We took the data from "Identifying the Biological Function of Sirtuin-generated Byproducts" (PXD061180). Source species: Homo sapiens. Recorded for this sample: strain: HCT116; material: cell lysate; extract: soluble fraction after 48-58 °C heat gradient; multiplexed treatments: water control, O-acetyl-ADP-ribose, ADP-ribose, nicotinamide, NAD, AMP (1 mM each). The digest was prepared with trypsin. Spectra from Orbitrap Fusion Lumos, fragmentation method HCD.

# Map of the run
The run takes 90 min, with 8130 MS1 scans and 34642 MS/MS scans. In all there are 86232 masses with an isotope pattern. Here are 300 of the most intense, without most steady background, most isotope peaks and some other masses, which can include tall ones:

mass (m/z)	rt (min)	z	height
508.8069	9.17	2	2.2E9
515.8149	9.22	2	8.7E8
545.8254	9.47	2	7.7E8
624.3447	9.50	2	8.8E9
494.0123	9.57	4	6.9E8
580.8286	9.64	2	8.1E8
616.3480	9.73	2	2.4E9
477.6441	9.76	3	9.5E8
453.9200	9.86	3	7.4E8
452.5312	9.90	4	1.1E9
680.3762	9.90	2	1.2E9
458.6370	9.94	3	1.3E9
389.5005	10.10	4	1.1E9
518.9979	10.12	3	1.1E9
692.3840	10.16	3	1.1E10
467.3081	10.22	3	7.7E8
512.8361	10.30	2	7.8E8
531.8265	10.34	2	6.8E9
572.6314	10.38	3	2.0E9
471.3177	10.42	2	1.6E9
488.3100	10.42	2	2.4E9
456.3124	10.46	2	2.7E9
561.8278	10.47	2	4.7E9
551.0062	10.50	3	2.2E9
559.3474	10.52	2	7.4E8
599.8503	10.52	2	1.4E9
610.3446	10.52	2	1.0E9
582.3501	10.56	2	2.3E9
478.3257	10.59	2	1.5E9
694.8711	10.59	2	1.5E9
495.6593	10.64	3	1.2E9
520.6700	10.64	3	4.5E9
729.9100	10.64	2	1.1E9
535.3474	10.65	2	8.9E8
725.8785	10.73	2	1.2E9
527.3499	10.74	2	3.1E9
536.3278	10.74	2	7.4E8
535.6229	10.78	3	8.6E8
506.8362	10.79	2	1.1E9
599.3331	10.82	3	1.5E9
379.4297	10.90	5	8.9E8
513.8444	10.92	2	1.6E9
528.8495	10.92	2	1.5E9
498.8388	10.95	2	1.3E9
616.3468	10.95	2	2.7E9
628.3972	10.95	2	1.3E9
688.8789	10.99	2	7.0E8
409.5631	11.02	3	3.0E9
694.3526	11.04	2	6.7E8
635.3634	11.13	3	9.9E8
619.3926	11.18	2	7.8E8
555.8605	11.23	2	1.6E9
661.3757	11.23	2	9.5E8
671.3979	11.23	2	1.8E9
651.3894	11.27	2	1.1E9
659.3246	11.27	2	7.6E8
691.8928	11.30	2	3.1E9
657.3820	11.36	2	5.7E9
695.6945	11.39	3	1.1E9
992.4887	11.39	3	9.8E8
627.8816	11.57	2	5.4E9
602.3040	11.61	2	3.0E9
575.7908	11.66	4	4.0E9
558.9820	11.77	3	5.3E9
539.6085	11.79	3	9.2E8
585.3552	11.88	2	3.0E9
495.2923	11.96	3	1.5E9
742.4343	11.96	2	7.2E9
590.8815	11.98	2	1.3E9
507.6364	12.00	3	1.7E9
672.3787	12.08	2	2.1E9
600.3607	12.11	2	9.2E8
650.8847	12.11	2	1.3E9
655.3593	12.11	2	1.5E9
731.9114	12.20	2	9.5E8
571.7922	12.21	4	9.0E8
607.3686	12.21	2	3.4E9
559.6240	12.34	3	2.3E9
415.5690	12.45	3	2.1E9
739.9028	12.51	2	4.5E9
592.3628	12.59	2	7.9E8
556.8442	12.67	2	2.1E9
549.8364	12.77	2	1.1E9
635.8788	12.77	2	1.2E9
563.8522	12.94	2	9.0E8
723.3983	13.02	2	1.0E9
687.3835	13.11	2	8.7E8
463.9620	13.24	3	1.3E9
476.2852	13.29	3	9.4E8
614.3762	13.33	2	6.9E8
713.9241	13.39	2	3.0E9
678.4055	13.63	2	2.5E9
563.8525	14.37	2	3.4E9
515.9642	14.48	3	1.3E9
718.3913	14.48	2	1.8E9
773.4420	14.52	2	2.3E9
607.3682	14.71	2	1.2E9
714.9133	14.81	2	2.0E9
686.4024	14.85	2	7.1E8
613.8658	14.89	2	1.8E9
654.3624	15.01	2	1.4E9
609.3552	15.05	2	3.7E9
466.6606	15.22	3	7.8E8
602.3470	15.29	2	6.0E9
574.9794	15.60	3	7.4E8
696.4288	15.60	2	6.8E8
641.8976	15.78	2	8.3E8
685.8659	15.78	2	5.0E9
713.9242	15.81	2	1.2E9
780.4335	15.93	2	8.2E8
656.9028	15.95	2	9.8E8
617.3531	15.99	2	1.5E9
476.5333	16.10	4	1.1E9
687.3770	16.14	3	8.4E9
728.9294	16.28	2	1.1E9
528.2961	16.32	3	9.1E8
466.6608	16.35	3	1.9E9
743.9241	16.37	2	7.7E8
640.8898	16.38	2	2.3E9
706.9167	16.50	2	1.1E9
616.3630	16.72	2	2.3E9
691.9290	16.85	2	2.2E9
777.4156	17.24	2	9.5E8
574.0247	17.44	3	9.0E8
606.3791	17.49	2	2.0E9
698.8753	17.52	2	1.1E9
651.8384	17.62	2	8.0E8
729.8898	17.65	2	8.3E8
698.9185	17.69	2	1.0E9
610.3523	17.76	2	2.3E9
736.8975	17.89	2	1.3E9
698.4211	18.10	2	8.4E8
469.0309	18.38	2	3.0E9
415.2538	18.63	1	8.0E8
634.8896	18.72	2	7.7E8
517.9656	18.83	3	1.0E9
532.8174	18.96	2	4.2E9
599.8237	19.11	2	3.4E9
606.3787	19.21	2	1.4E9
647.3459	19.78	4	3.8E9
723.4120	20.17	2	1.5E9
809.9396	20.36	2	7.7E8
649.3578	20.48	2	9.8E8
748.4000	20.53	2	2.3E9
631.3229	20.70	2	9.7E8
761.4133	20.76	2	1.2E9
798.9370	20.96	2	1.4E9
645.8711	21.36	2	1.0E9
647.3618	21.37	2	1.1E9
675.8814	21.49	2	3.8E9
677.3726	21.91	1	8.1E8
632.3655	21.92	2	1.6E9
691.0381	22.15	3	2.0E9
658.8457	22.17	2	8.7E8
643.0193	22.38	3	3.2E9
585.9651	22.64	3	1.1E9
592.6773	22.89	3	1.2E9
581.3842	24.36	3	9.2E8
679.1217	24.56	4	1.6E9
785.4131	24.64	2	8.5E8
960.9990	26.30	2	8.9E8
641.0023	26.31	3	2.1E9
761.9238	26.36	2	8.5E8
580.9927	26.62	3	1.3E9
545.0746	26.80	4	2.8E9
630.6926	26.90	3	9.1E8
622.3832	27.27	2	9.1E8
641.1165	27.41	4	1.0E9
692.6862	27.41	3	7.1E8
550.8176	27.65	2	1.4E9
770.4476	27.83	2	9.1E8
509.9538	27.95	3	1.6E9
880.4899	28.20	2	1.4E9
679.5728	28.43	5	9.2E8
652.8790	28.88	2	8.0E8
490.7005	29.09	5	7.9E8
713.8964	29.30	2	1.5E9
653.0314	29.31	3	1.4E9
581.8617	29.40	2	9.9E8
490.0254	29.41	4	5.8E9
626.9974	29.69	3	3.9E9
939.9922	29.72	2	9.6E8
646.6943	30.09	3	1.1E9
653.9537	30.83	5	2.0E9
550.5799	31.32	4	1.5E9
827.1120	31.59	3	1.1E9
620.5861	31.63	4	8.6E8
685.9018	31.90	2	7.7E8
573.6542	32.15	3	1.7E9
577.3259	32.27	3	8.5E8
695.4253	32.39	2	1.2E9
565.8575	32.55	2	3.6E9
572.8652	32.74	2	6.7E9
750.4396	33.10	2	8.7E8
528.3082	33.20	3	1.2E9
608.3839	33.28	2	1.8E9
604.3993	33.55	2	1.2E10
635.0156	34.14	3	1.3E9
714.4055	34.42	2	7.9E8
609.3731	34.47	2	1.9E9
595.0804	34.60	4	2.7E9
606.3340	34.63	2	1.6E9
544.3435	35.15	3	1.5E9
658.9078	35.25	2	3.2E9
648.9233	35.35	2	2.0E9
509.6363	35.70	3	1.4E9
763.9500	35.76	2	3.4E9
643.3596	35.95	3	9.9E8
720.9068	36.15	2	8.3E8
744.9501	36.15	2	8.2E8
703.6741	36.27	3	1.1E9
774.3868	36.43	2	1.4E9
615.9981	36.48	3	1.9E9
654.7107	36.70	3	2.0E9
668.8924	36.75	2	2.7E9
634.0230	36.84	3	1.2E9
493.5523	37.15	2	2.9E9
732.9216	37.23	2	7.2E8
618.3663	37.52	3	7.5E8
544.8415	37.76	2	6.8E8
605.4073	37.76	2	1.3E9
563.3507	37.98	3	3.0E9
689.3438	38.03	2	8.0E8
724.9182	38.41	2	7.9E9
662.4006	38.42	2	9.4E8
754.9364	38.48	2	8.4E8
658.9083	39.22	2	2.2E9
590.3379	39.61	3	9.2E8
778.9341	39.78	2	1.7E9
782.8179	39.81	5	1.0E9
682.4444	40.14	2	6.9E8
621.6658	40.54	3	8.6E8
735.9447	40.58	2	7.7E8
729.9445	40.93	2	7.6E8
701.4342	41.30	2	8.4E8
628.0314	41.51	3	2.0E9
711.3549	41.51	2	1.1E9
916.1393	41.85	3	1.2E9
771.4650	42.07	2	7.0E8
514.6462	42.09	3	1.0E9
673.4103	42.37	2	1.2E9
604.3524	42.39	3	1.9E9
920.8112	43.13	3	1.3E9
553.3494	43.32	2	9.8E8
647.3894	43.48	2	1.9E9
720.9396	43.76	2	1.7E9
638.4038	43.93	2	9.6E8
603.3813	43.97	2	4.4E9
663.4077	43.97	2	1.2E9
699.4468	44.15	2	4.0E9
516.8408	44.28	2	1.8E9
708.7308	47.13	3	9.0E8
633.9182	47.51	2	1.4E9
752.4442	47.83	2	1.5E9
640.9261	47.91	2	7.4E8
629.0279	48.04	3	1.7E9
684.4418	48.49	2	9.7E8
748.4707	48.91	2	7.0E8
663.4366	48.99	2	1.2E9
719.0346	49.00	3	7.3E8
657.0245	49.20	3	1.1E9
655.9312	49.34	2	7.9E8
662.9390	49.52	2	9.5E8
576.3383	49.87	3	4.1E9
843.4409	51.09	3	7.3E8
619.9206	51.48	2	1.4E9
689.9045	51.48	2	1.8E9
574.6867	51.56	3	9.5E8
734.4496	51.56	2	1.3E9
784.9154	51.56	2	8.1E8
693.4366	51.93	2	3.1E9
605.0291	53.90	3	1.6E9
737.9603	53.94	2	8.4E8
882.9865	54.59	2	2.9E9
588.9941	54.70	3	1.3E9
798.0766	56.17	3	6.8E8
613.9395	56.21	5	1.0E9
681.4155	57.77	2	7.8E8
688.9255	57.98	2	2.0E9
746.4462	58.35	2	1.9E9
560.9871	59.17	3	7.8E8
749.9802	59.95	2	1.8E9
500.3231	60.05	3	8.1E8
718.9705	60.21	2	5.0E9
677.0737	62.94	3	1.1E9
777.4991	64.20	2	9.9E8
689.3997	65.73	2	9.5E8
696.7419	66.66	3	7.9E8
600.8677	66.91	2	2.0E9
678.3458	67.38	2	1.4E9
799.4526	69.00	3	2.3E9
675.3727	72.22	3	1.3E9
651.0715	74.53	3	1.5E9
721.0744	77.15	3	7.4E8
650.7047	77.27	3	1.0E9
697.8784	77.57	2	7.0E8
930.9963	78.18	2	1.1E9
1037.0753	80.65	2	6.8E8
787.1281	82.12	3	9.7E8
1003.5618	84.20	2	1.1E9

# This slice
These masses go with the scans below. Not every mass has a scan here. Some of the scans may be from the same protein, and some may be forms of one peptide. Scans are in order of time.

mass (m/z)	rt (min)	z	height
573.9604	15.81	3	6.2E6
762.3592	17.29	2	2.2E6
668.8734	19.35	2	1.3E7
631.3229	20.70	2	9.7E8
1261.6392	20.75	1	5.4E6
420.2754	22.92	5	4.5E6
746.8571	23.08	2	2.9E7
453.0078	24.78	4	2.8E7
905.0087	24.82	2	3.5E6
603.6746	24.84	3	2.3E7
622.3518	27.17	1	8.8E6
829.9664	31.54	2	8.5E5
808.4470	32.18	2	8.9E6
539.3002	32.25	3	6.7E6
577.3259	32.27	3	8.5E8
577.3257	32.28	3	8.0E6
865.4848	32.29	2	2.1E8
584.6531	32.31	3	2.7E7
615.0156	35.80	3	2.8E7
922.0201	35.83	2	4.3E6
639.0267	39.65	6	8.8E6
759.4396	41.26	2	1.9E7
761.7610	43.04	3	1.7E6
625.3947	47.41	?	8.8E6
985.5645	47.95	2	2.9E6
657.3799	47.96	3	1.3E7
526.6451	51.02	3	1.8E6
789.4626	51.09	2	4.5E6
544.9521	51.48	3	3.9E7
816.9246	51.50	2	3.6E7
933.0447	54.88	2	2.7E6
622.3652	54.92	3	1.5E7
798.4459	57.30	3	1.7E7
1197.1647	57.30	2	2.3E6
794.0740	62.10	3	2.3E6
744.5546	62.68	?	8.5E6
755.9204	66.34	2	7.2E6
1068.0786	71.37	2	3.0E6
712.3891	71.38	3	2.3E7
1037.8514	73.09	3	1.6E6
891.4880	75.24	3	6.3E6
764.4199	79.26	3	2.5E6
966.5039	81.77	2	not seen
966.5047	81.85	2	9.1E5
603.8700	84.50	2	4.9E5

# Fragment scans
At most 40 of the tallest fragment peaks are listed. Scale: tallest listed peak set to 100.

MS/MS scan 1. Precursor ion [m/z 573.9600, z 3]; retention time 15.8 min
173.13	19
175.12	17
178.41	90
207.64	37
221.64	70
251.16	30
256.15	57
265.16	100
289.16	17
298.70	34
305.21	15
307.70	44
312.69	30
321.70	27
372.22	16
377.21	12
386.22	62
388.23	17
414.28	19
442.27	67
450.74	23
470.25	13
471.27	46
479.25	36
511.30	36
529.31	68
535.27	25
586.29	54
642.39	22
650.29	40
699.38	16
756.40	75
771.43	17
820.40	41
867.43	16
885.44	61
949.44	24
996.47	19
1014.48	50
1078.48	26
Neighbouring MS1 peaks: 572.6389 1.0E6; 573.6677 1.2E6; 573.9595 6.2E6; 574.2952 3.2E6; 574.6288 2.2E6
Peak assignments:
175.12 → y1 +R
289.16 → y2 +N
388.23 → y3 +V
535.27 → y4 +M[+15.9949]
650.29 → y5 +D
820.40 → y7 +GL
949.44 → y8 +E
1078.48 → y9 +E
442.27 → b1 +[+304.2071]-H
221.64 → b1^2
529.31 → b2 +S
265.16 → b2^2
642.39 → b3 +L
321.70 → b3^2
771.43 → b4 +E
386.22 → b4^2
450.74 → b5^2 +E
479.25 → b6^2 +G
471.27 → y4-64
586.29 → y5-64
699.38 → y6-64
756.40 → y7-64
885.44 → y8-64
1014.48 → y9-64
511.30 → b2-18
256.15 → b2-18^2
312.69 → b3-18^2
377.21 → b4-18^2
470.25 → b6-18^2
414.28 → a1
305.21 → cleaved tag
ID: [+304.2071]-HSLEEGLDM[+15.9949]VNR [99%]
Protein: PABIR family member 2 (PABIR2, Q7Z309)

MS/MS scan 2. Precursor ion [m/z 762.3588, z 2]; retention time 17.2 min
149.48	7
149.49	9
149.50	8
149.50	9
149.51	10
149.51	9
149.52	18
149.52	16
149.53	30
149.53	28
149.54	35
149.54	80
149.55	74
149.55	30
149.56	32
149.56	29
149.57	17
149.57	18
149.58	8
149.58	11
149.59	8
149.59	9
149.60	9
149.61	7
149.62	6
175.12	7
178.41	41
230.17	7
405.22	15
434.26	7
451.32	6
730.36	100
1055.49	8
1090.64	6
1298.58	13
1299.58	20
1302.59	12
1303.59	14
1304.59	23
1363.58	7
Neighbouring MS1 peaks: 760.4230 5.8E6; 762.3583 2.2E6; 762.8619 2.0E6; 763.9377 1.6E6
Peak assignments:
175.12 → y1 +R
1055.49 → b7
405.22 → y3-64
730.36 → parent-64^2
ID: [+304.2071]-FESSGQDM[+15.9949]FR [60%]
Protein: Thyroid receptor-interacting protein 11 (TRIP11, Q15643), if the peptide is right

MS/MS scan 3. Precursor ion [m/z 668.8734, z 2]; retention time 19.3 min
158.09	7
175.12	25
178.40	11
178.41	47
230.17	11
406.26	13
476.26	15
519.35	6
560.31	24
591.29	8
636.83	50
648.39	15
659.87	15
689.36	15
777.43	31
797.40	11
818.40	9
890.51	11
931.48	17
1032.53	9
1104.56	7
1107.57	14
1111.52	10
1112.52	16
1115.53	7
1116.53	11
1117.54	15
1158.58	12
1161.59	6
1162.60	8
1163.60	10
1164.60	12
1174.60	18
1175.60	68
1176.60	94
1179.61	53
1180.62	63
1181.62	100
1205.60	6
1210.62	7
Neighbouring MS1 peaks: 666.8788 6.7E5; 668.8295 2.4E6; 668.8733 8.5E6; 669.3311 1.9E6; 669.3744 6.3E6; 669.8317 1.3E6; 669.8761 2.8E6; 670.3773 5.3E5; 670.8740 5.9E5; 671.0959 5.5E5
Peak assignments:
175.12 → y1 +R
560.31 → y5
689.36 → y6 +E
818.40 → y7 +E
931.48 → y8 +I
406.26 → b1 +[+304.2071]-T
519.35 → b2 +I
648.39 → b3 +E
777.43 → b4 +E
890.51 → b5 +L
158.09 → y1-17
659.87 → parent-18^2
ID: [+304.2071]-TIEELSNAR [99%]
Protein: Thyroid receptor-interacting protein 11 (TRIP11, Q15643)

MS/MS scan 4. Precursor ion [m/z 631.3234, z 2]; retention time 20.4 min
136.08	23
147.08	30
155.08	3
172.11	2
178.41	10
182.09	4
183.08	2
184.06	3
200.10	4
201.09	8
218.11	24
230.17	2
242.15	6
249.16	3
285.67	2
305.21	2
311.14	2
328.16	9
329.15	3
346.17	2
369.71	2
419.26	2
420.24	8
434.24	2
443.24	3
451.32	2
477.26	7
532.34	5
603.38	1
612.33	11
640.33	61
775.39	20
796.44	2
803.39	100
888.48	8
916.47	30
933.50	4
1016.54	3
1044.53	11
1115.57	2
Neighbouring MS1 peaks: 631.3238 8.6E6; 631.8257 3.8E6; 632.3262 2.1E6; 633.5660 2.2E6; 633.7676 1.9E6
Peak assignments:
147.08 → y1 +Q
218.11 → y2 +A
346.17 → y3 +Q
420.24 → b1 +[+304.2071]-D
477.26 → b2 +G
640.33 → b3 +Y
803.39 → b4 +Y
916.47 → b5 +I
1044.53 → b6 +Q
1115.57 → b7 +A
200.10 → y2-18
201.09 → y2-17
328.16 → y3-18
329.15 → y3-17
612.33 → a3
775.39 → a4
888.48 → a5
1016.54 → a6
242.15 → int IQ
136.08 → imm. Y
305.21 → cleaved tag
ID: [+304.2071]-DGYYIQAQ [99%]
Protein: GTP-binding nuclear protein Ran (RAN, P62826)

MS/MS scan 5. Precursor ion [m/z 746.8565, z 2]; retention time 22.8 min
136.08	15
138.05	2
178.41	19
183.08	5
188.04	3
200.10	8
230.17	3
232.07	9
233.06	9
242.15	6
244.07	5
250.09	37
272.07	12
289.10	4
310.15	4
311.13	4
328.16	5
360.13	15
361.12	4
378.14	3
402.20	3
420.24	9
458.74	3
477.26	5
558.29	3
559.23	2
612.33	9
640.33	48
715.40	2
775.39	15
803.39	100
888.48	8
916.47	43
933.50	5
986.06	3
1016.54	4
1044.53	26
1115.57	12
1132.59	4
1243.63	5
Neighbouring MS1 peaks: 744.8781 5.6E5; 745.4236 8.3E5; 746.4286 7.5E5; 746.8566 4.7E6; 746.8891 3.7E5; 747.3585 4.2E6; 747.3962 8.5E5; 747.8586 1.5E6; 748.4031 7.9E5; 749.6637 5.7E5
Compared with scan 4, this peptide measures about 231.07 Da heavier. Shared peaks include scan 4's b1, b2, b3, b4, b5, b6 and b7. Shifted by that mass: scan 4's y1 to 378.14 (y3 here).
Peak assignments:
250.09 → y2 +C[+57.0215]A
378.14 → y3 +Q
420.24 → b1 +[+304.2071]-D
477.26 → b2 +G
640.33 → b3 +Y
803.39 → b4 +Y
916.47 → b5 +I
1044.53 → b6 +Q
1115.57 → b7 +A
1243.63 → b8 +Q
232.07 → y2-18
360.13 → y3-18
361.12 → y3-17
612.33 → a3
775.39 → a4
888.48 → a5
1016.54 → a6
200.10 → int QA
242.15 → int IQ
289.10 → int QC[+57.0215]
328.16 → int QAQ
136.08 → imm. Y
ID: [+304.2071]-DGYYIQAQC[+57.0215]A [99%]
Protein: GTP-binding nuclear protein Ran (RAN, P62826)

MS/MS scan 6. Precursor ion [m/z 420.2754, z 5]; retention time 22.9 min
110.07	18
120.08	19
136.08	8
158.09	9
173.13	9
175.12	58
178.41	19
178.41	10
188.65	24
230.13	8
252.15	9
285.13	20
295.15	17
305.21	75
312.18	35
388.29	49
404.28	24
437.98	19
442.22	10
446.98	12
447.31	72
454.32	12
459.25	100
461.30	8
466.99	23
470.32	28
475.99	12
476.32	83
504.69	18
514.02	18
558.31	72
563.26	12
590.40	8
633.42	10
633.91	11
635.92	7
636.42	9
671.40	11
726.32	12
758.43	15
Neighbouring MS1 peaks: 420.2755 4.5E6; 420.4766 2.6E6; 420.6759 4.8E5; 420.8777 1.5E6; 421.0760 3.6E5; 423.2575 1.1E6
Peak assignments:
175.12 → y1 +R
312.18 → y2 +H
459.25 → y3 +F
230.13 → y3^2
558.31 → y4 +V
671.40 → y5 +I
758.43 → y6 +S
404.28 → b1 +[+304.2071]-V
454.32 → b3^2 +K[+304.2071]A
447.31 → b4^3 +K[+304.2071]
476.32 → b5^3 +S
514.02 → b6^3 +I
158.09 → y1-17
295.15 → y2-17
442.22 → y3-17
285.13 → int FH
110.07 → imm. H
120.08 → imm. F
305.21 → cleaved tag
ID: [+304.2071]-VK[+304.2071]AK[+304.2071]SIVFHR [99%]
Protein: GTP-binding nuclear protein Ran (RAN, P62826)

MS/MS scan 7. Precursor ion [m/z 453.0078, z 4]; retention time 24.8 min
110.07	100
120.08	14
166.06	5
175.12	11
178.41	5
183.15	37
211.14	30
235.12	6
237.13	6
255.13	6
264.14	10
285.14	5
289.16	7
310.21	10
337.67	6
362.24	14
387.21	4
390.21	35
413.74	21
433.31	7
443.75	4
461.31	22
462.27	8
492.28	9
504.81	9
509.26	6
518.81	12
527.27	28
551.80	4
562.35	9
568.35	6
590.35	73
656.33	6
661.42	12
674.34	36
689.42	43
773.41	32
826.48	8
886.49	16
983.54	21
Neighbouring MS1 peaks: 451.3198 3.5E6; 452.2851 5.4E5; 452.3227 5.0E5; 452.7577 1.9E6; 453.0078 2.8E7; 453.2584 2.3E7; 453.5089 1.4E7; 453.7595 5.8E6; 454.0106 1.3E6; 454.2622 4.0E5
Peak assignments:
175.12 → y1 +R
289.16 → y2 +N
390.21 → y3 +T
527.27 → y4 +H
264.14 → y4^2
674.34 → y5 +F
337.67 → y5^2
773.41 → y6 +V
387.21 → y6^2
886.49 → y7 +L
443.75 → y7^2
983.54 → y8 +P
492.28 → y8^2
362.24 → b1 +[+304.2071]-G
461.31 → b2 +V
590.35 → b3 +E
689.42 → b4 +V
826.48 → b5 +H
413.74 → b5^2
462.27 → b6^2 +P
518.81 → b7^2 +L
568.35 → b8^2 +V
509.26 → y4-18
255.13 → y4-18^2
656.33 → y5-18
551.80 → y9-18^2
433.31 → a2
562.35 → a3
661.42 → a4
183.15 → int PL-28
211.14 → int PL
235.12 → int HP
237.13 → int VH
285.14 → int FH
310.21 → int PLV
110.07 → imm. H
120.08 → imm. F
ID: [+304.2071]-GVEVHPLVFHTNR [99%]
Protein: GTP-binding nuclear protein Ran (RAN, P62826)

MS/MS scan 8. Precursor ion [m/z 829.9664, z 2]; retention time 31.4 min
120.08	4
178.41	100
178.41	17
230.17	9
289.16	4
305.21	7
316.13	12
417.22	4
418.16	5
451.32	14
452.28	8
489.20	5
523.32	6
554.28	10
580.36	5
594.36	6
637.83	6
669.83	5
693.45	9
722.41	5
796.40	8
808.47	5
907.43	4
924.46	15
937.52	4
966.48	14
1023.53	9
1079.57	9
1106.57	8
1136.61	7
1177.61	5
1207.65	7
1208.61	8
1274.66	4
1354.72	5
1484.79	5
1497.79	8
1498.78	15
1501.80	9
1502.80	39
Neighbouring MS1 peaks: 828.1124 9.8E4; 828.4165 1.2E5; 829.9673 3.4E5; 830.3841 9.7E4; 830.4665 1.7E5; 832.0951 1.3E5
Peak assignments:
451.32 → y1 +K[+304.2071]
580.36 → y2 +E
693.45 → y3 +L
808.47 → y4 +D
937.52 → y5 +E
1136.61 → y7 +AQ
1207.65 → y8 +A
452.28 → b1 +[+304.2071]-F
523.32 → b2 +A
594.36 → b3 +A
722.41 → b4 +Q
966.48 → b6 +ED
1079.57 → b7 +L
1208.61 → b8 +E
120.08 → imm. F
305.21 → cleaved tag
ID: [+304.2071]-FAAQEDLEK[+304.2071] [99%]
Protein: Radixin (RDX, P35241)

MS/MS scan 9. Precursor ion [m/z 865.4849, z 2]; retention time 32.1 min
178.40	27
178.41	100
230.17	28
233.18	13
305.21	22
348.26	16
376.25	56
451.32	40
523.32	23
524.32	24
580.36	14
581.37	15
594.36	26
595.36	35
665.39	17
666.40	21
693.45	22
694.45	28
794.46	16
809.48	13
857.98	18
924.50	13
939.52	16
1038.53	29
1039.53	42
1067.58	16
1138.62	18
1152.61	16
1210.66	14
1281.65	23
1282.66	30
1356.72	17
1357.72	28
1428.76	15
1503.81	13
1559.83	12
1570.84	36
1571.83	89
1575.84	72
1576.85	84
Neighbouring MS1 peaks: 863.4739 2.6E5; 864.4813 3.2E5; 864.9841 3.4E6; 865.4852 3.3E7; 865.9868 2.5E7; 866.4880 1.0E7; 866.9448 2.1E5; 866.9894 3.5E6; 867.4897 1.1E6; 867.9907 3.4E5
Relative to scan 8, this peptide measures about 71.04 Da heavier. Recurring here: that scan's y1, y2 and y3. Moved by the same mass: that scan's b1 to 523.32 (b2 here), b2 to 594.36 (b3 here), b3 to 665.39 (b4 here).
Peak assignments:
451.32 → y1 +K[+304.2071]
580.36 → y2 +E
693.45 → y3 +L
376.25 → b1 +[+304.2071]-A
523.32 → b2 +F
594.36 → b3 +A
665.39 → b4 +A
348.26 → a1
305.21 → cleaved tag
ID: [+304.2071]-AFAAQEDLEK[+304.2071] [99%]
Protein: Radixin (RDX, P35241)

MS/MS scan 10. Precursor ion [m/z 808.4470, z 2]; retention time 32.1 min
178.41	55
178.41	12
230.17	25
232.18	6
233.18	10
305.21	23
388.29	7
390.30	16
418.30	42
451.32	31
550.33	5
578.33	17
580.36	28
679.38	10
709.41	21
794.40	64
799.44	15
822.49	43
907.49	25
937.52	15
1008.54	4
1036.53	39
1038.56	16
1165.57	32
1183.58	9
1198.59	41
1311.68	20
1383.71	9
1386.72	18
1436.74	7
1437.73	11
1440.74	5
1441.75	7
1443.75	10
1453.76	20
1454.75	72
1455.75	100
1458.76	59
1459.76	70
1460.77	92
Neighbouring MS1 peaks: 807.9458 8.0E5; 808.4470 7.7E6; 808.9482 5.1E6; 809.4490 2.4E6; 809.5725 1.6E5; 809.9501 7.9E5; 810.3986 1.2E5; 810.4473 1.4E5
Peak assignments:
451.32 → y1 +K[+304.2071]
580.36 → y2 +E
709.41 → y3 +E
822.49 → y4 +L
937.52 → y5 +D
1038.56 → y6 +T
1198.59 → y7 +C[+57.0215]
418.30 → b1 +[+304.2071]-L
578.33 → b2 +C[+57.0215]
679.38 → b3 +T
794.40 → b4 +D
907.49 → b5 +L
1036.53 → b6 +E
1165.57 → b7 +E
390.30 → a1
550.33 → a2
1008.54 → a6
799.44 → parent-18^2
305.21 → cleaved tag
ID: [+304.2071]-LC[+57.0215]TDLEEK[+304.2071] [99%]
Protein: Thyroid receptor-interacting protein 11 (TRIP11, Q15643)

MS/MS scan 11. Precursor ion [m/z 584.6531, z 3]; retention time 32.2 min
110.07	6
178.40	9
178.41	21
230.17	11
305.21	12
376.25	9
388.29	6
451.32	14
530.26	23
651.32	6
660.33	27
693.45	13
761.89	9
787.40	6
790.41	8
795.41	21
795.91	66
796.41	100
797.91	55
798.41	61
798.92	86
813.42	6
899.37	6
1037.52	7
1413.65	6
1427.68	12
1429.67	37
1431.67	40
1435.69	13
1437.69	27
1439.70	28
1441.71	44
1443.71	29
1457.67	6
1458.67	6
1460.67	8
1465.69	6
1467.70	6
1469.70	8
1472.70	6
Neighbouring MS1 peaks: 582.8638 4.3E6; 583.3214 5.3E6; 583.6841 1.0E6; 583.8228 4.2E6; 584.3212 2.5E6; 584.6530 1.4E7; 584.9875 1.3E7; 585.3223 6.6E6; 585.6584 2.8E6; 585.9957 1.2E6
Peak assignments:
451.32 → y1 +K[+304.2071]
693.45 → y3 +LE
376.25 → b1 +[+304.2071]-A
813.42 → y4-17
305.21 → cleaved tag
ID: [+304.2071]-AFAAQEDLEK[+304.2071] with a sodium ion in place of a proton (+21.982 Da); the site is not settled [30%]
Protein: Radixin (RDX, P35241), if the peptide is right

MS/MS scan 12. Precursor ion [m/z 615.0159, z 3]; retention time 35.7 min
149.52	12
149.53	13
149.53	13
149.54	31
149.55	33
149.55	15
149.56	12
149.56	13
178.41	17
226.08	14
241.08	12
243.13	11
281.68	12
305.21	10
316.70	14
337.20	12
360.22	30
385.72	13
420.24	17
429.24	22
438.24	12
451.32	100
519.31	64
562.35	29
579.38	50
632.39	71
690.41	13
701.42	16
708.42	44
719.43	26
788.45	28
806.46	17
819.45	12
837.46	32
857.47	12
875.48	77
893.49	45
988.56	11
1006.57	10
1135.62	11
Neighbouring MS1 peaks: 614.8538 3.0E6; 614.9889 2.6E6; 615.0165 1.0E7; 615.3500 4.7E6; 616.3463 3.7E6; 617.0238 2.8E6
Peak assignments:
451.32 → y1 +K[+304.2071]
579.38 → y2 +Q
708.42 → y3 +E
837.46 → y4 +E
420.24 → b1 +[+304.2071]-D
519.31 → b2 +V
632.39 → b3 +L
719.43 → b4 +S
806.46 → b5 +S
893.49 → b6 +S
1006.57 → b7 +L
1135.62 → b8 +E
562.35 → y2-17
281.68 → y2-17^2
690.41 → y3-18
819.45 → y4-18
701.42 → b4-18
788.45 → b5-18
875.48 → b6-18
988.56 → b7-18
243.13 → int LE
305.21 → cleaved tag
ID: [+304.2071]-DVLSSSLEEQK[+304.2071] [99%]
Protein: Thyroid receptor-interacting protein 11 (TRIP11, Q15643)

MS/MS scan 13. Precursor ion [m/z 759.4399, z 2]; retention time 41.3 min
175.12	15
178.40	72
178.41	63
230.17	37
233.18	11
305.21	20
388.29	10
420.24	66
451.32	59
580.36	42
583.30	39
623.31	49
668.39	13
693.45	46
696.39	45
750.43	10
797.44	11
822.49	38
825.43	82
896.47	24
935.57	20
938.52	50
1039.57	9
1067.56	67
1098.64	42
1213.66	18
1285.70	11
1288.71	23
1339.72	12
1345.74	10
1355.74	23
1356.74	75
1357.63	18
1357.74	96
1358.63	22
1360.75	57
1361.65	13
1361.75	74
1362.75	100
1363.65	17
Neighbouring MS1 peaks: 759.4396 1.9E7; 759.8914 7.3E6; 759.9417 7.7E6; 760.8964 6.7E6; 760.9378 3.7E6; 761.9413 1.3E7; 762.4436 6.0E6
Peak assignments:
451.32 → y1 +K[+304.2071]
580.36 → y2 +E
693.45 → y3 +L
822.49 → y4 +E
935.57 → y5 +L
1098.64 → y6 +Y
420.24 → b1 +[+304.2071]-D
583.30 → b2 +Y
696.39 → b3 +L
825.43 → b4 +E
938.52 → b5 +L
1067.56 → b6 +E
668.39 → a3
797.44 → a4
1039.57 → a6
750.43 → parent-18^2
305.21 → cleaved tag
ID: [+304.2071]-DYLELEK[+304.2071] [99%]
Protein: Protein HEXIM2 (HEXIM2, Q96MH2)

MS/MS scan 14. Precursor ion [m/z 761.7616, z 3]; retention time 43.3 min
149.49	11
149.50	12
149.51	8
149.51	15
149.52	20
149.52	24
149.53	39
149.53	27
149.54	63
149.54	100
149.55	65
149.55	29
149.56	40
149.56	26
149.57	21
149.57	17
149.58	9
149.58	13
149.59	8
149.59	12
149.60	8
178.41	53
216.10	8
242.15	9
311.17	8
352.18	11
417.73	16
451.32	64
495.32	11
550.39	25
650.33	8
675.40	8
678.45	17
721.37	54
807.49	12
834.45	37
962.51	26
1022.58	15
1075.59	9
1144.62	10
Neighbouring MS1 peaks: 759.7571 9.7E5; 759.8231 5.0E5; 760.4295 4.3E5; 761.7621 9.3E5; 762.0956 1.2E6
Peak assignments:
451.32 → y1 +K[+304.2071]
550.39 → y2 +V
678.45 → y3 +Q
807.49 → y4 +E
1022.58 → y6 +SQ
650.33 → b3 +[+304.2071]-DET
721.37 → b4 +A
834.45 → b5 +L
962.51 → b6 +Q
1075.59 → b7 +L
1144.62 → b8-18
ID: [+304.2071]-DETALQLSVSQEQVK[+304.2071] [99%]
Protein: Thyroid receptor-interacting protein 11 (TRIP11, Q15643)

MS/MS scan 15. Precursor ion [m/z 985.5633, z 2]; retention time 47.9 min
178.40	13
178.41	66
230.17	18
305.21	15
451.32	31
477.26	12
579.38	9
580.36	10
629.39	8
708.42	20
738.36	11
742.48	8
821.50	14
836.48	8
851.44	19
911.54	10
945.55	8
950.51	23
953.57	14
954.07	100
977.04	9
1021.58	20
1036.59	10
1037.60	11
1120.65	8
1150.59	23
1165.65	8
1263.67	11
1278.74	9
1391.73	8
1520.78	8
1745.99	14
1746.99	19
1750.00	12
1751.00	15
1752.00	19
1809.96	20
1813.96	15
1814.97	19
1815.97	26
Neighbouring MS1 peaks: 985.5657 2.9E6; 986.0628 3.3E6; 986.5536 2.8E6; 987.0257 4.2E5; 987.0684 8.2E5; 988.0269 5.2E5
Peak assignments:
451.32 → y1 +K[+304.2071]
579.38 → y2 +Q
708.42 → y3 +E
836.48 → y4 +Q
1036.59 → y6 +SL
629.39 → b3-64
742.48 → b4-64
953.57 → parent-64^2
977.04 → parent-17^2
305.21 → cleaved tag
1037.60 → y6 13C
ID: [+304.2071]-M[+15.9949]QLLQSLQEQK[+304.2071] [99%]
Protein: Thyroid receptor-interacting protein 11 (TRIP11, Q15643)
Probable co-eluting peptide: [+304.2071]-GDSSSLVAELQEK[+304.2071] [z=2] - b2 477.26, y2 580.36, b5 738.36, y4 821.50, b6 851.44, b7 950.51, y7 1120.65, b9 1150.59, b10 1263.67, b11 1391.73, b12 1520.78

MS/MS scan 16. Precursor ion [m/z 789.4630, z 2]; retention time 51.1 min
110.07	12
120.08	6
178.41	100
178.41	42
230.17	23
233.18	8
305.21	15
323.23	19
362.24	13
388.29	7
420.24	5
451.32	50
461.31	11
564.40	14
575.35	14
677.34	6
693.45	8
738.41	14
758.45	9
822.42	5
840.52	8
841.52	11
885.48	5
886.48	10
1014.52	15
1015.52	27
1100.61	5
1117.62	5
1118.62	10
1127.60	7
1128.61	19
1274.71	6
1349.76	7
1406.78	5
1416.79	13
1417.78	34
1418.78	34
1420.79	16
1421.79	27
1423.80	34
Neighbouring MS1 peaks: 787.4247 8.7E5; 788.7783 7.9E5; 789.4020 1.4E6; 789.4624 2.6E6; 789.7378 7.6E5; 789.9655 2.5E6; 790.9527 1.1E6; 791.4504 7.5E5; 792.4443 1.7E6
Peak assignments:
451.32 → y1 +K[+304.2071]
564.40 → y2 +I
693.45 → y3 +E
840.52 → y4 +F
1117.62 → y6 +NY
362.24 → b1 +[+304.2071]-G
461.31 → b2 +V
575.35 → b3 +N
738.41 → b4 +Y
885.48 → b5 +F
1014.52 → b6 +E
1127.60 → b7 +I
120.08 → imm. F
305.21 → cleaved tag
ID: [+304.2071]-GVNYFEIK[+304.2071] [99%]
Protein: Radixin (RDX, P35241)

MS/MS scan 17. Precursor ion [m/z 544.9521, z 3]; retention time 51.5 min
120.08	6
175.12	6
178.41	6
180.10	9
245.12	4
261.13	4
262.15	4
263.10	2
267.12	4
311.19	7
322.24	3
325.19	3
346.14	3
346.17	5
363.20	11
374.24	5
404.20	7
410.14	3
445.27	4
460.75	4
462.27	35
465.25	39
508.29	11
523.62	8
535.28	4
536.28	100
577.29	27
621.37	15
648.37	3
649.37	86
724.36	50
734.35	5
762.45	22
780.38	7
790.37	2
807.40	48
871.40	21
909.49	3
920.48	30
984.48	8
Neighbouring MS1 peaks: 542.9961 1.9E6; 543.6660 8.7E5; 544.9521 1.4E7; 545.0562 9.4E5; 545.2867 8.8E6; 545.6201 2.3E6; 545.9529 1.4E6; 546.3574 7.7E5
Peak assignments:
175.12 → y1 +R
262.15 → y2 +S
363.20 → y3 +T
462.27 → y4 +V
577.29 → y5 +D
724.36 → y6 +F
871.40 → y7 +M[+15.9949]
984.48 → y8 +I
465.25 → b1 +[+304.2071]-C[+57.0215]
536.28 → b2 +A
649.37 → b3 +I
762.45 → b4 +I
909.49 → b5 +M[+15.9949]
245.12 → y2-17
346.17 → y3-17
807.40 → y7-64
920.48 → y8-64
508.29 → a2
621.37 → a3
523.62 → parent-64^3
261.13 → int IM[+15.9949]
263.10 → int FD
410.14 → int M[+15.9949]FD
120.08 → imm. F
ID: [+304.2071]-C[+57.0215]AIIM[+15.9949]FDVTSR [99%]
Protein: GTP-binding nuclear protein Ran (RAN, P62826)

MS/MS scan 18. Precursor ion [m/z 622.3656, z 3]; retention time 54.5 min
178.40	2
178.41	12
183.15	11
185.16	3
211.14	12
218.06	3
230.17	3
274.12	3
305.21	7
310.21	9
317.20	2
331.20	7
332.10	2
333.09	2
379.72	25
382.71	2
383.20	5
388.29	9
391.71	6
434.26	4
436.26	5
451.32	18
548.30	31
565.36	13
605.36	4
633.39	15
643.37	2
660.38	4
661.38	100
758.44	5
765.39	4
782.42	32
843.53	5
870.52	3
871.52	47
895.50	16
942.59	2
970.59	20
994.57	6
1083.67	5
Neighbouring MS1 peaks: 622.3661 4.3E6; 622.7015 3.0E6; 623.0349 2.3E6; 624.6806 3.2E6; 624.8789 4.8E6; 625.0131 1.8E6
Peak assignments:
451.32 → y1 +K[+304.2071]
565.36 → y2 +N
782.42 → y4 +C[+57.0215]G
391.71 → y4^2
895.50 → y5 +L
994.57 → y6 +V
434.26 → b1 +[+304.2071]-E
548.30 → b2 +N
661.38 → b3 +I
758.44 → b4 +P
871.52 → b5 +I
970.59 → b6 +V
1083.67 → b7 +L
605.36 → y3-17
765.39 → y4-17
383.20 → y4-17^2
643.37 → b3-18
633.39 → a3
843.53 → a5
942.59 → a6
183.15 → int IP-28
211.14 → int IP
218.06 → int C[+57.0215]G
274.12 → int LC[+57.0215]
310.21 → int PIV
332.10 → int C[+57.0215]GN
305.21 → cleaved tag
ID: [+304.2071]-ENIPIVLC[+57.0215]GNK[+304.2071] [99%]
Protein: GTP-binding nuclear protein Ran (RAN, P62826)

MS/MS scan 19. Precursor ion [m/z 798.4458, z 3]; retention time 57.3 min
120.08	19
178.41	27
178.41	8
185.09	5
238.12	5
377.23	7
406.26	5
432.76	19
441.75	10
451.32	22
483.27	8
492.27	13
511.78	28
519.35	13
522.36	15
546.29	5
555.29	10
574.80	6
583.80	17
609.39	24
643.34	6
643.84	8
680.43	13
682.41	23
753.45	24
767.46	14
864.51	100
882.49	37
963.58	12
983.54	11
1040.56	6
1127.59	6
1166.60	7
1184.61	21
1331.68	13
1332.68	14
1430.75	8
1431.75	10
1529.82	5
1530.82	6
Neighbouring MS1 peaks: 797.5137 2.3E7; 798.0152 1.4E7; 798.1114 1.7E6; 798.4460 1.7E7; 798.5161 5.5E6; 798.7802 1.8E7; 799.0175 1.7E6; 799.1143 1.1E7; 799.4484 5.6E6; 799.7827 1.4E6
Peak assignments:
451.32 → y1 +K[+304.2071]
522.36 → y2 +A
609.39 → y3 +S
680.43 → y4 +A
767.46 → y5 +S
864.51 → y6 +P
432.76 → y6^2
963.58 → y7 +V
406.26 → b1 +[+304.2071]-T
519.35 → b2 +I
682.41 → b3 +Y
753.45 → b4 +A
882.49 → b5 +E
983.54 → b6 +T
1040.56 → b7 +G
1127.59 → b8 +S
1184.61 → b9 +G
1331.68 → b10 +F
1430.75 → b11 +V
1529.82 → b12 +V
1166.60 → b9-18
185.09 → int PS
120.08 → imm. F
1332.68 → b10 13C
1431.75 → b11 13C
1530.82 → b12 13C
ID: [+304.2071]-TIYAETGSGFVVPSASAK[+304.2071] [99%]
Protein: 2,4-dienoyl-CoA reductase [(3E)-enoyl-CoA-producing], mitochondrial (DECR1, Q16698)

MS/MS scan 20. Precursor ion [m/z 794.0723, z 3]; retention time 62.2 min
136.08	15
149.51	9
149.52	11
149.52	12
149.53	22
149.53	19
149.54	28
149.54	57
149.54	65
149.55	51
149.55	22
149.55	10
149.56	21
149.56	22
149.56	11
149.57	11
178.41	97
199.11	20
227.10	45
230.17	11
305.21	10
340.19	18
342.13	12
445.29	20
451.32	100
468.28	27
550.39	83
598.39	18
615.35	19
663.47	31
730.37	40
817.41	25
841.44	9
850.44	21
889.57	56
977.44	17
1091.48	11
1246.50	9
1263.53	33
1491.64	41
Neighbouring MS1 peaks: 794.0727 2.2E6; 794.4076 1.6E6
Peak assignments:
451.32 → y1 +K[+304.2071]
550.39 → y2 +V
663.47 → y3 +I
889.57 → y5 +PE
445.29 → y5^2
468.28 → b1 +[+304.2071]-Y
615.35 → b2 +F
730.37 → b3 +D
817.41 → b4 +S
977.44 → b5 +C[+57.0215]
1091.48 → b6 +N
1263.53 → b8 +GD
1491.64 → b10 +LD
1246.50 → b8-17
199.11 → int PE-28
227.10 → int PE
340.19 → int PEI
342.13 → int DPE
136.08 → imm. Y
305.21 → cleaved tag
ID: [+304.2071]-YFDSC[+57.0215]NGDLDPEIVK[+304.2071] [99%]
Protein: Cyclin-dependent kinase 5 (CDK5, Q00535)

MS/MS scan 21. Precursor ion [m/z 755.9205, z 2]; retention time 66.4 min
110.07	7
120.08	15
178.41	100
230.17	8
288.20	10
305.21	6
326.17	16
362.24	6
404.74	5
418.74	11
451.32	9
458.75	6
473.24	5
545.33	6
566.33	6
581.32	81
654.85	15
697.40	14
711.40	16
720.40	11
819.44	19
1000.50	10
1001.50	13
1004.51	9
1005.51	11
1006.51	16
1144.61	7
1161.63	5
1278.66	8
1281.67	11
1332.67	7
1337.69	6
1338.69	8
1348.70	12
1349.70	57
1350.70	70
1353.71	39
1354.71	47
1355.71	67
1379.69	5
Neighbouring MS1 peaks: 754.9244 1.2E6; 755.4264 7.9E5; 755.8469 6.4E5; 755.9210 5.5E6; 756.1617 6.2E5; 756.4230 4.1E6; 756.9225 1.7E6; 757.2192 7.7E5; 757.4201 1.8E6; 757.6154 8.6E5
Peak assignments:
362.24 → b1 +[+304.2071]-G
566.33 → b3 +GF
418.74 → b5^2 +NR
1161.63 → b8 +PLD
581.32 → b8^2
654.85 → b9^2 +F
711.40 → b10^2 +I
819.44 → b5-17
458.75 → b6-17^2
1144.61 → b8-17
326.17 → int PLD
473.24 → int PLDF
120.08 → imm. F
305.21 → cleaved tag
ID: [+304.2071]-GGFNRPLDFIA [99%]
Protein: U4/U6.U5 small nuclear ribonucleoprotein 27 kDa protein (SNRNP27, Q8WVK2)

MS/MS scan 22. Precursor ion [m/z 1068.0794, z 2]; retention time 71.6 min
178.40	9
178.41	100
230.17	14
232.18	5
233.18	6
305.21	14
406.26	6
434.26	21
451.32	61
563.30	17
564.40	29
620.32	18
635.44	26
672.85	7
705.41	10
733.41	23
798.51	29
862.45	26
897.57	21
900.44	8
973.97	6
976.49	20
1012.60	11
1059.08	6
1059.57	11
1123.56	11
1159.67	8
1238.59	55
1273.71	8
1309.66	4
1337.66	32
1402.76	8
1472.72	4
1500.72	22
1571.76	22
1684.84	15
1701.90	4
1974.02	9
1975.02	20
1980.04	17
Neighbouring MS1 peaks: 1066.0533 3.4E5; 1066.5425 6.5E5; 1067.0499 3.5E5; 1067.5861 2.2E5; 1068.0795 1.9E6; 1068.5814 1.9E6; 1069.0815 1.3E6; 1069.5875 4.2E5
Peak assignments:
451.32 → y1 +K[+304.2071]
564.40 → y2 +I
635.44 → y3 +A
798.51 → y4 +Y
897.57 → y5 +V
1012.60 → y6 +D
1159.67 → y7 +F
1273.71 → y8 +N
1402.76 → y9 +E
1701.90 → y12 +EGI
434.26 → b1 +[+304.2071]-E
563.30 → b2 +E
620.32 → b3 +G
733.41 → b4 +I
862.45 → b5 +E
976.49 → b6 +N
1123.56 → b7 +F
1238.59 → b8 +D
1337.66 → b9 +V
1500.72 → b10 +Y
1571.76 → b11 +A
1684.84 → b12 +I
406.26 → a1
705.41 → a4
1309.66 → a9
1472.72 → a10
1059.08 → parent-18^2
1059.57 → parent-17^2
305.21 → cleaved tag
ID: [+304.2071]-EEGIENFDVYAIK[+304.2071] [99%]
Protein: Hydroxysteroid dehydrogenase-like protein 2 (HSDL2, Q6YN16)

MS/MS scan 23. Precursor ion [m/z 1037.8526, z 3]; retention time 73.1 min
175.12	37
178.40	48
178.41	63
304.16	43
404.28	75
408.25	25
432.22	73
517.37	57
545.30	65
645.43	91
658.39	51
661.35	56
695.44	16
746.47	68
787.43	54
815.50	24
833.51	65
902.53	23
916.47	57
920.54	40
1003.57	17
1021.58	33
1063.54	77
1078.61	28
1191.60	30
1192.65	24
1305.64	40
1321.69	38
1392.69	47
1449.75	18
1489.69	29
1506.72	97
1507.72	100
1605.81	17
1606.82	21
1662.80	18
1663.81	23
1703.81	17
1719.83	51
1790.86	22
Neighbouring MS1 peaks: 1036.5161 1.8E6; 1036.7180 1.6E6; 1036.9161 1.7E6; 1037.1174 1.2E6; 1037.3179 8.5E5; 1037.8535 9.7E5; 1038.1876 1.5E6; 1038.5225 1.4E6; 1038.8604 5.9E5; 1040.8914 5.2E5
Peak assignments:
175.12 → y1 +R
304.16 → y2 +E
432.22 → y3 +Q
545.30 → y4 +L
658.39 → y5 +L
787.43 → y6 +E
916.47 → y7 +E
1063.54 → y8 +F
1191.60 → y9 +Q
1305.64 → y10 +N
1392.69 → y11 +S
1506.72 → y12 +N
1662.80 → y14 +GV
1719.83 → y15 +G
1790.86 → y16 +A
404.28 → b1 +[+304.2071]-V
517.37 → b2 +L
645.43 → b3 +Q
746.47 → b4 +T
833.51 → b5 +S
920.54 → b6 +S
1021.58 → b7 +T
1078.61 → b8 +G
1192.65 → b9 +N
1321.69 → b10 +E
1449.75 → b12 +AG
1489.69 → y12-17
815.50 → b5-18
902.53 → b6-18
1003.57 → b7-18
1507.72 → y12 13C
1663.81 → y14 13C
ID: [+304.2071]-VLQTSSTGNEAGGVNSNQFEELLQER [99%]
Protein: Thyroid receptor-interacting protein 11 (TRIP11, Q15643)

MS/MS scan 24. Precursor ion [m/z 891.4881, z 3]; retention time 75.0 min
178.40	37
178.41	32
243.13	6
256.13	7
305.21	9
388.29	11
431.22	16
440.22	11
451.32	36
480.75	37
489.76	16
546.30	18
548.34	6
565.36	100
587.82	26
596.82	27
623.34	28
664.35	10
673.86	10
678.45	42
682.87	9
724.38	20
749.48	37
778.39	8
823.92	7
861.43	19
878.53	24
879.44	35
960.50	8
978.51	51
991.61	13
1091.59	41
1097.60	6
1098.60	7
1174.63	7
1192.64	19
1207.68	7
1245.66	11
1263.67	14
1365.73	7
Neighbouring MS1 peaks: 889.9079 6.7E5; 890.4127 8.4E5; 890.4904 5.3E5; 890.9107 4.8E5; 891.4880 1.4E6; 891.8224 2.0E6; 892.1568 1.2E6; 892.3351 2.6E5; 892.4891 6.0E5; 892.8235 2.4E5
Peak assignments:
451.32 → y1 +K[+304.2071]
565.36 → y2 +N
678.45 → y3 +I
749.48 → y4 +A
878.53 → y5 +E
991.61 → y6 +L
1207.68 → y8 +SE
664.35 → b3 +[+304.2071]-ETE
778.39 → b5 +GG
879.44 → b6 +T
978.51 → b7 +V
1091.59 → b8 +L
1192.64 → b9 +T
1263.67 → b10 +A
548.34 → y2-17
861.43 → b6-18
960.50 → b7-18
1174.63 → b9-18
1245.66 → b10-18
243.13 → int EL
305.21 → cleaved tag
ID: [+304.2071]-ETEGGTVLTATTSELEAINK[+304.2071] [99%]
Protein: Structural maintenance of chromosomes protein 3 (SMC3, Q9UQE7)

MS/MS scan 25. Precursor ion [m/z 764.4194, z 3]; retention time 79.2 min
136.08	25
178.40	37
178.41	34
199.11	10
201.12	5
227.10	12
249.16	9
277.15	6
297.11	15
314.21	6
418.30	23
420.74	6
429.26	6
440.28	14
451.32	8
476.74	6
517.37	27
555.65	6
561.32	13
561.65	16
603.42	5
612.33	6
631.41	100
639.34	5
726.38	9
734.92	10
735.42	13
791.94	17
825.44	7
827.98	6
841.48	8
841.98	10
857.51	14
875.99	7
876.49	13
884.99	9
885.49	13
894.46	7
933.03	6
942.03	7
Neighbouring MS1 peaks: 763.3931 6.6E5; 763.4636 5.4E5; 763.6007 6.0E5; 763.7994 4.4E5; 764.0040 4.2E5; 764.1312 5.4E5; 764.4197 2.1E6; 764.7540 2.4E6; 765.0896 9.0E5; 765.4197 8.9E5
Peak assignments: none
ID: unknown

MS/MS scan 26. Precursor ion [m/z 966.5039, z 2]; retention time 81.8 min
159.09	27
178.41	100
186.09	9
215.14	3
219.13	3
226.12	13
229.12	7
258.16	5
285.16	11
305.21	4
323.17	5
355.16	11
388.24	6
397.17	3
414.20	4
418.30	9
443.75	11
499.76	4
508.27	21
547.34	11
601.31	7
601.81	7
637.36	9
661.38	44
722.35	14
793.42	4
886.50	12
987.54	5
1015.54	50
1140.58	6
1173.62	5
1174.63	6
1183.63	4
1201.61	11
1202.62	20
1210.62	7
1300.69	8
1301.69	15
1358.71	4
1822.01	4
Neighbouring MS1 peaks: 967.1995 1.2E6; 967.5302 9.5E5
Peak assignments:
219.13 → y2 +IS
418.30 → b1 +[+304.2071]-L
547.34 → b2 +E
661.38 → b3 +N
886.50 → b5 +PQ
1015.54 → b6 +E
1201.61 → b7 +W
1300.69 → b8 +V
987.54 → a6
1173.62 → a7
285.16 → int VGQ
355.16 → int PQE
414.20 → int GQVE
159.09 → imm. W
305.21 → cleaved tag
1174.63 → a7 13C
ID: [+304.2071]-LENPQEWVGQVEIS [99%]
Protein: OTU domain-containing protein 4 (OTUD4, Q01804)

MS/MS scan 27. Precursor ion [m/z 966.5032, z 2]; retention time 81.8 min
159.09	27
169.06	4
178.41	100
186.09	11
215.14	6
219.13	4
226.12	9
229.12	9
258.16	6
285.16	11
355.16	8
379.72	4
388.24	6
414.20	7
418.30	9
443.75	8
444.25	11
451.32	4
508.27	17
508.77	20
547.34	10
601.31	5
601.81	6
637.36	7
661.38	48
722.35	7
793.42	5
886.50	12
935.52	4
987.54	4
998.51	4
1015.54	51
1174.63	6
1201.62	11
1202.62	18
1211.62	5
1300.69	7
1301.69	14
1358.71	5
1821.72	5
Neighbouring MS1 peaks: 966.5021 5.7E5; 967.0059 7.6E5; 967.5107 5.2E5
The same precursor as scan 26 and at about the same time. Recurring here: that scan's b1, b2, b3, b5, b6, b7, b8 and y2.
Peak assignments:
219.13 → y2 +IS
418.30 → b1 +[+304.2071]-L
547.34 → b2 +E
661.38 → b3 +N
886.50 → b5 +PQ
1015.54 → b6 +E
1201.62 → b7 +W
1300.69 → b8 +V
998.51 → b6-17
987.54 → a6
285.16 → int VGQ
355.16 → int PQE
414.20 → int GQVE
159.09 → imm. W
ID: [+304.2071]-LENPQEWVGQVEIS [99%]
Protein: OTU domain-containing protein 4 (OTUD4, Q01804)

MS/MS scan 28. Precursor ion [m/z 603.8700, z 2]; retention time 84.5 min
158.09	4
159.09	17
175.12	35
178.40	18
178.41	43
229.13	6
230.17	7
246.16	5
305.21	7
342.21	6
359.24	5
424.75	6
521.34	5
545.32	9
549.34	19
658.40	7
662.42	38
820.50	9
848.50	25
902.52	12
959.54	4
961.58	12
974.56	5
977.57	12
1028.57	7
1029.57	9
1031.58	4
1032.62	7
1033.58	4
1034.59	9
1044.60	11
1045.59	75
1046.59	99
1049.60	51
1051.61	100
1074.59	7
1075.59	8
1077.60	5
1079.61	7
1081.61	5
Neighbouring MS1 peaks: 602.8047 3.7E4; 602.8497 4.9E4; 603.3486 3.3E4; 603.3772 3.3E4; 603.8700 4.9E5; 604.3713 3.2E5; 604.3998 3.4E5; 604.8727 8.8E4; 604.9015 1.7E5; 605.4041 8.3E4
Peak assignments:
175.12 → y1 +R
246.16 → y2 +A
359.24 → y3 +L
545.32 → y4 +W
658.40 → y5 +L
549.34 → b2 +[+304.2071]-PF
662.42 → b3 +L
848.50 → b4 +W
961.58 → b5 +L
1032.62 → b6 +A
158.09 → y1-17
229.13 → y2-17
342.21 → y3-17
521.34 → a2
820.50 → a4
159.09 → imm. W
305.21 → cleaved tag
ID: [+304.2071]-PFLWLAR [99%]
Protein: GTP-binding nuclear protein Ran (RAN, P62826)

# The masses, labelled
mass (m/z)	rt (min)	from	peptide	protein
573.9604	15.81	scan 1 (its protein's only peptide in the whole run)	[+304.2071]-HSLEEGLDM[+15.9949]VNR	PABIR2 (rests on one peptide)
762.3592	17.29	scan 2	[+304.2071]-FESSGQDM[+15.9949]FR (uncertain)	TRIP11, if the peptide is right
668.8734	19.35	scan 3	[+304.2071]-TIEELSNAR	TRIP11
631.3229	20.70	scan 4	[+304.2071]-DGYYIQAQ	RAN
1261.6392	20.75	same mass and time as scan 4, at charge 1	[+304.2071]-DGYYIQAQ	RAN
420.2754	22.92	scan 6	[+304.2071]-VK[+304.2071]AK[+304.2071]SIVFHR	RAN
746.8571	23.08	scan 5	[+304.2071]-DGYYIQAQC[+57.0215]A	RAN
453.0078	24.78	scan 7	[+304.2071]-GVEVHPLVFHTNR	RAN
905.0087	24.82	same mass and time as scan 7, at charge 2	[+304.2071]-GVEVHPLVFHTNR	RAN
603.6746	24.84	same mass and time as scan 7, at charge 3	[+304.2071]-GVEVHPLVFHTNR	RAN
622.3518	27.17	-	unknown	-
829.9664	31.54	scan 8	[+304.2071]-FAAQEDLEK[+304.2071]	RDX
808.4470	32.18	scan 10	[+304.2071]-LC[+57.0215]TDLEEK[+304.2071]	TRIP11
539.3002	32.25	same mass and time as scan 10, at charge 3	[+304.2071]-LC[+57.0215]TDLEEK[+304.2071]	TRIP11
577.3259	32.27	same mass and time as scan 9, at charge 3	[+304.2071]-AFAAQEDLEK[+304.2071]	RDX
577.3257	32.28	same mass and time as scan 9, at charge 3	[+304.2071]-AFAAQEDLEK[+304.2071]	RDX
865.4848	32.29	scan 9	[+304.2071]-AFAAQEDLEK[+304.2071]	RDX
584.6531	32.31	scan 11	[+304.2071]-AFAAQEDLEK[+304.2071] and a sodium ion in place of a proton (+21.982 Da), position not fixed by the fragments (only a guess)	RDX, if the peptide is right
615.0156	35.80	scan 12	[+304.2071]-DVLSSSLEEQK[+304.2071]	TRIP11
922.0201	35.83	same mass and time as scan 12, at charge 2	[+304.2071]-DVLSSSLEEQK[+304.2071]	TRIP11
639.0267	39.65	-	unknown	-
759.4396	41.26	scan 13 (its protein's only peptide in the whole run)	[+304.2071]-DYLELEK[+304.2071]	HEXIM2 (rests on one peptide)
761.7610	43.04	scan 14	[+304.2071]-DETALQLSVSQEQVK[+304.2071]	TRIP11
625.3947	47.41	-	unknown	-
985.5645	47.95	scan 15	[+304.2071]-M[+15.9949]QLLQSLQEQK[+304.2071]	TRIP11
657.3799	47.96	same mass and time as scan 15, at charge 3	[+304.2071]-M[+15.9949]QLLQSLQEQK[+304.2071]	TRIP11
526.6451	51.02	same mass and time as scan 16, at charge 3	[+304.2071]-GVNYFEIK[+304.2071]	RDX
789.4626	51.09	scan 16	[+304.2071]-GVNYFEIK[+304.2071]	RDX
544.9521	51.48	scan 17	[+304.2071]-C[+57.0215]AIIM[+15.9949]FDVTSR	RAN
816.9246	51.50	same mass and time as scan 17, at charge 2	[+304.2071]-C[+57.0215]AIIM[+15.9949]FDVTSR	RAN
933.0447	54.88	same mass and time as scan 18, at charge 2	[+304.2071]-ENIPIVLC[+57.0215]GNK[+304.2071]	RAN
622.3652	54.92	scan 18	[+304.2071]-ENIPIVLC[+57.0215]GNK[+304.2071]	RAN
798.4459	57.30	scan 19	[+304.2071]-TIYAETGSGFVVPSASAK[+304.2071]	DECR1
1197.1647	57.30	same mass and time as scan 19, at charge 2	[+304.2071]-TIYAETGSGFVVPSASAK[+304.2071]	DECR1
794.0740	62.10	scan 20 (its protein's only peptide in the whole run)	[+304.2071]-YFDSC[+57.0215]NGDLDPEIVK[+304.2071]	CDK5 (rests on one peptide)
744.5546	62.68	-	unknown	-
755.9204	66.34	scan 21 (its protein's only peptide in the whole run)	[+304.2071]-GGFNRPLDFIA	SNRNP27 (rests on one peptide)
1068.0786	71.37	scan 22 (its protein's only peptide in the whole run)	[+304.2071]-EEGIENFDVYAIK[+304.2071]	HSDL2 (rests on one peptide)
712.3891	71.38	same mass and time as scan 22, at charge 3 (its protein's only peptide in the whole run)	[+304.2071]-EEGIENFDVYAIK[+304.2071]	HSDL2 (rests on one peptide)
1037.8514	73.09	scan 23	[+304.2071]-VLQTSSTGNEAGGVNSNQFEELLQER	TRIP11
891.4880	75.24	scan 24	[+304.2071]-ETEGGTVLTATTSELEAINK[+304.2071]	SMC3
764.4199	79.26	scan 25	unknown	-
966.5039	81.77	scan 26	[+304.2071]-LENPQEWVGQVEIS	OTUD4
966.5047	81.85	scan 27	[+304.2071]-LENPQEWVGQVEIS	OTUD4
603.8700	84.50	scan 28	[+304.2071]-PFLWLAR	RAN

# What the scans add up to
- Scans 3, 10, 12, 14, 15 and 23: 6 peptides of Thyroid receptor-interacting protein 11 (TRIP11, Q15643). These scans cover residues 74-81, 742-750, 794-804, 927-937, 1186-1211 and 1653-1667 of its 1979 residues. Scan 2 may belong here too.
- Scans 4, 5, 6, 7, 17, 18 and 28: 7 peptides of GTP-binding nuclear protein Ran (RAN, P62826). These scans cover residues 44-56, 77-95, 113-123, 131-140 and 160-166 of its 216 residues.
- Scans 8, 9 and 16: 3 peptides of Radixin (RDX, P35241). These scans cover residues 202-209 and 449-458 of its 583 residues. Scan 11 may belong here too.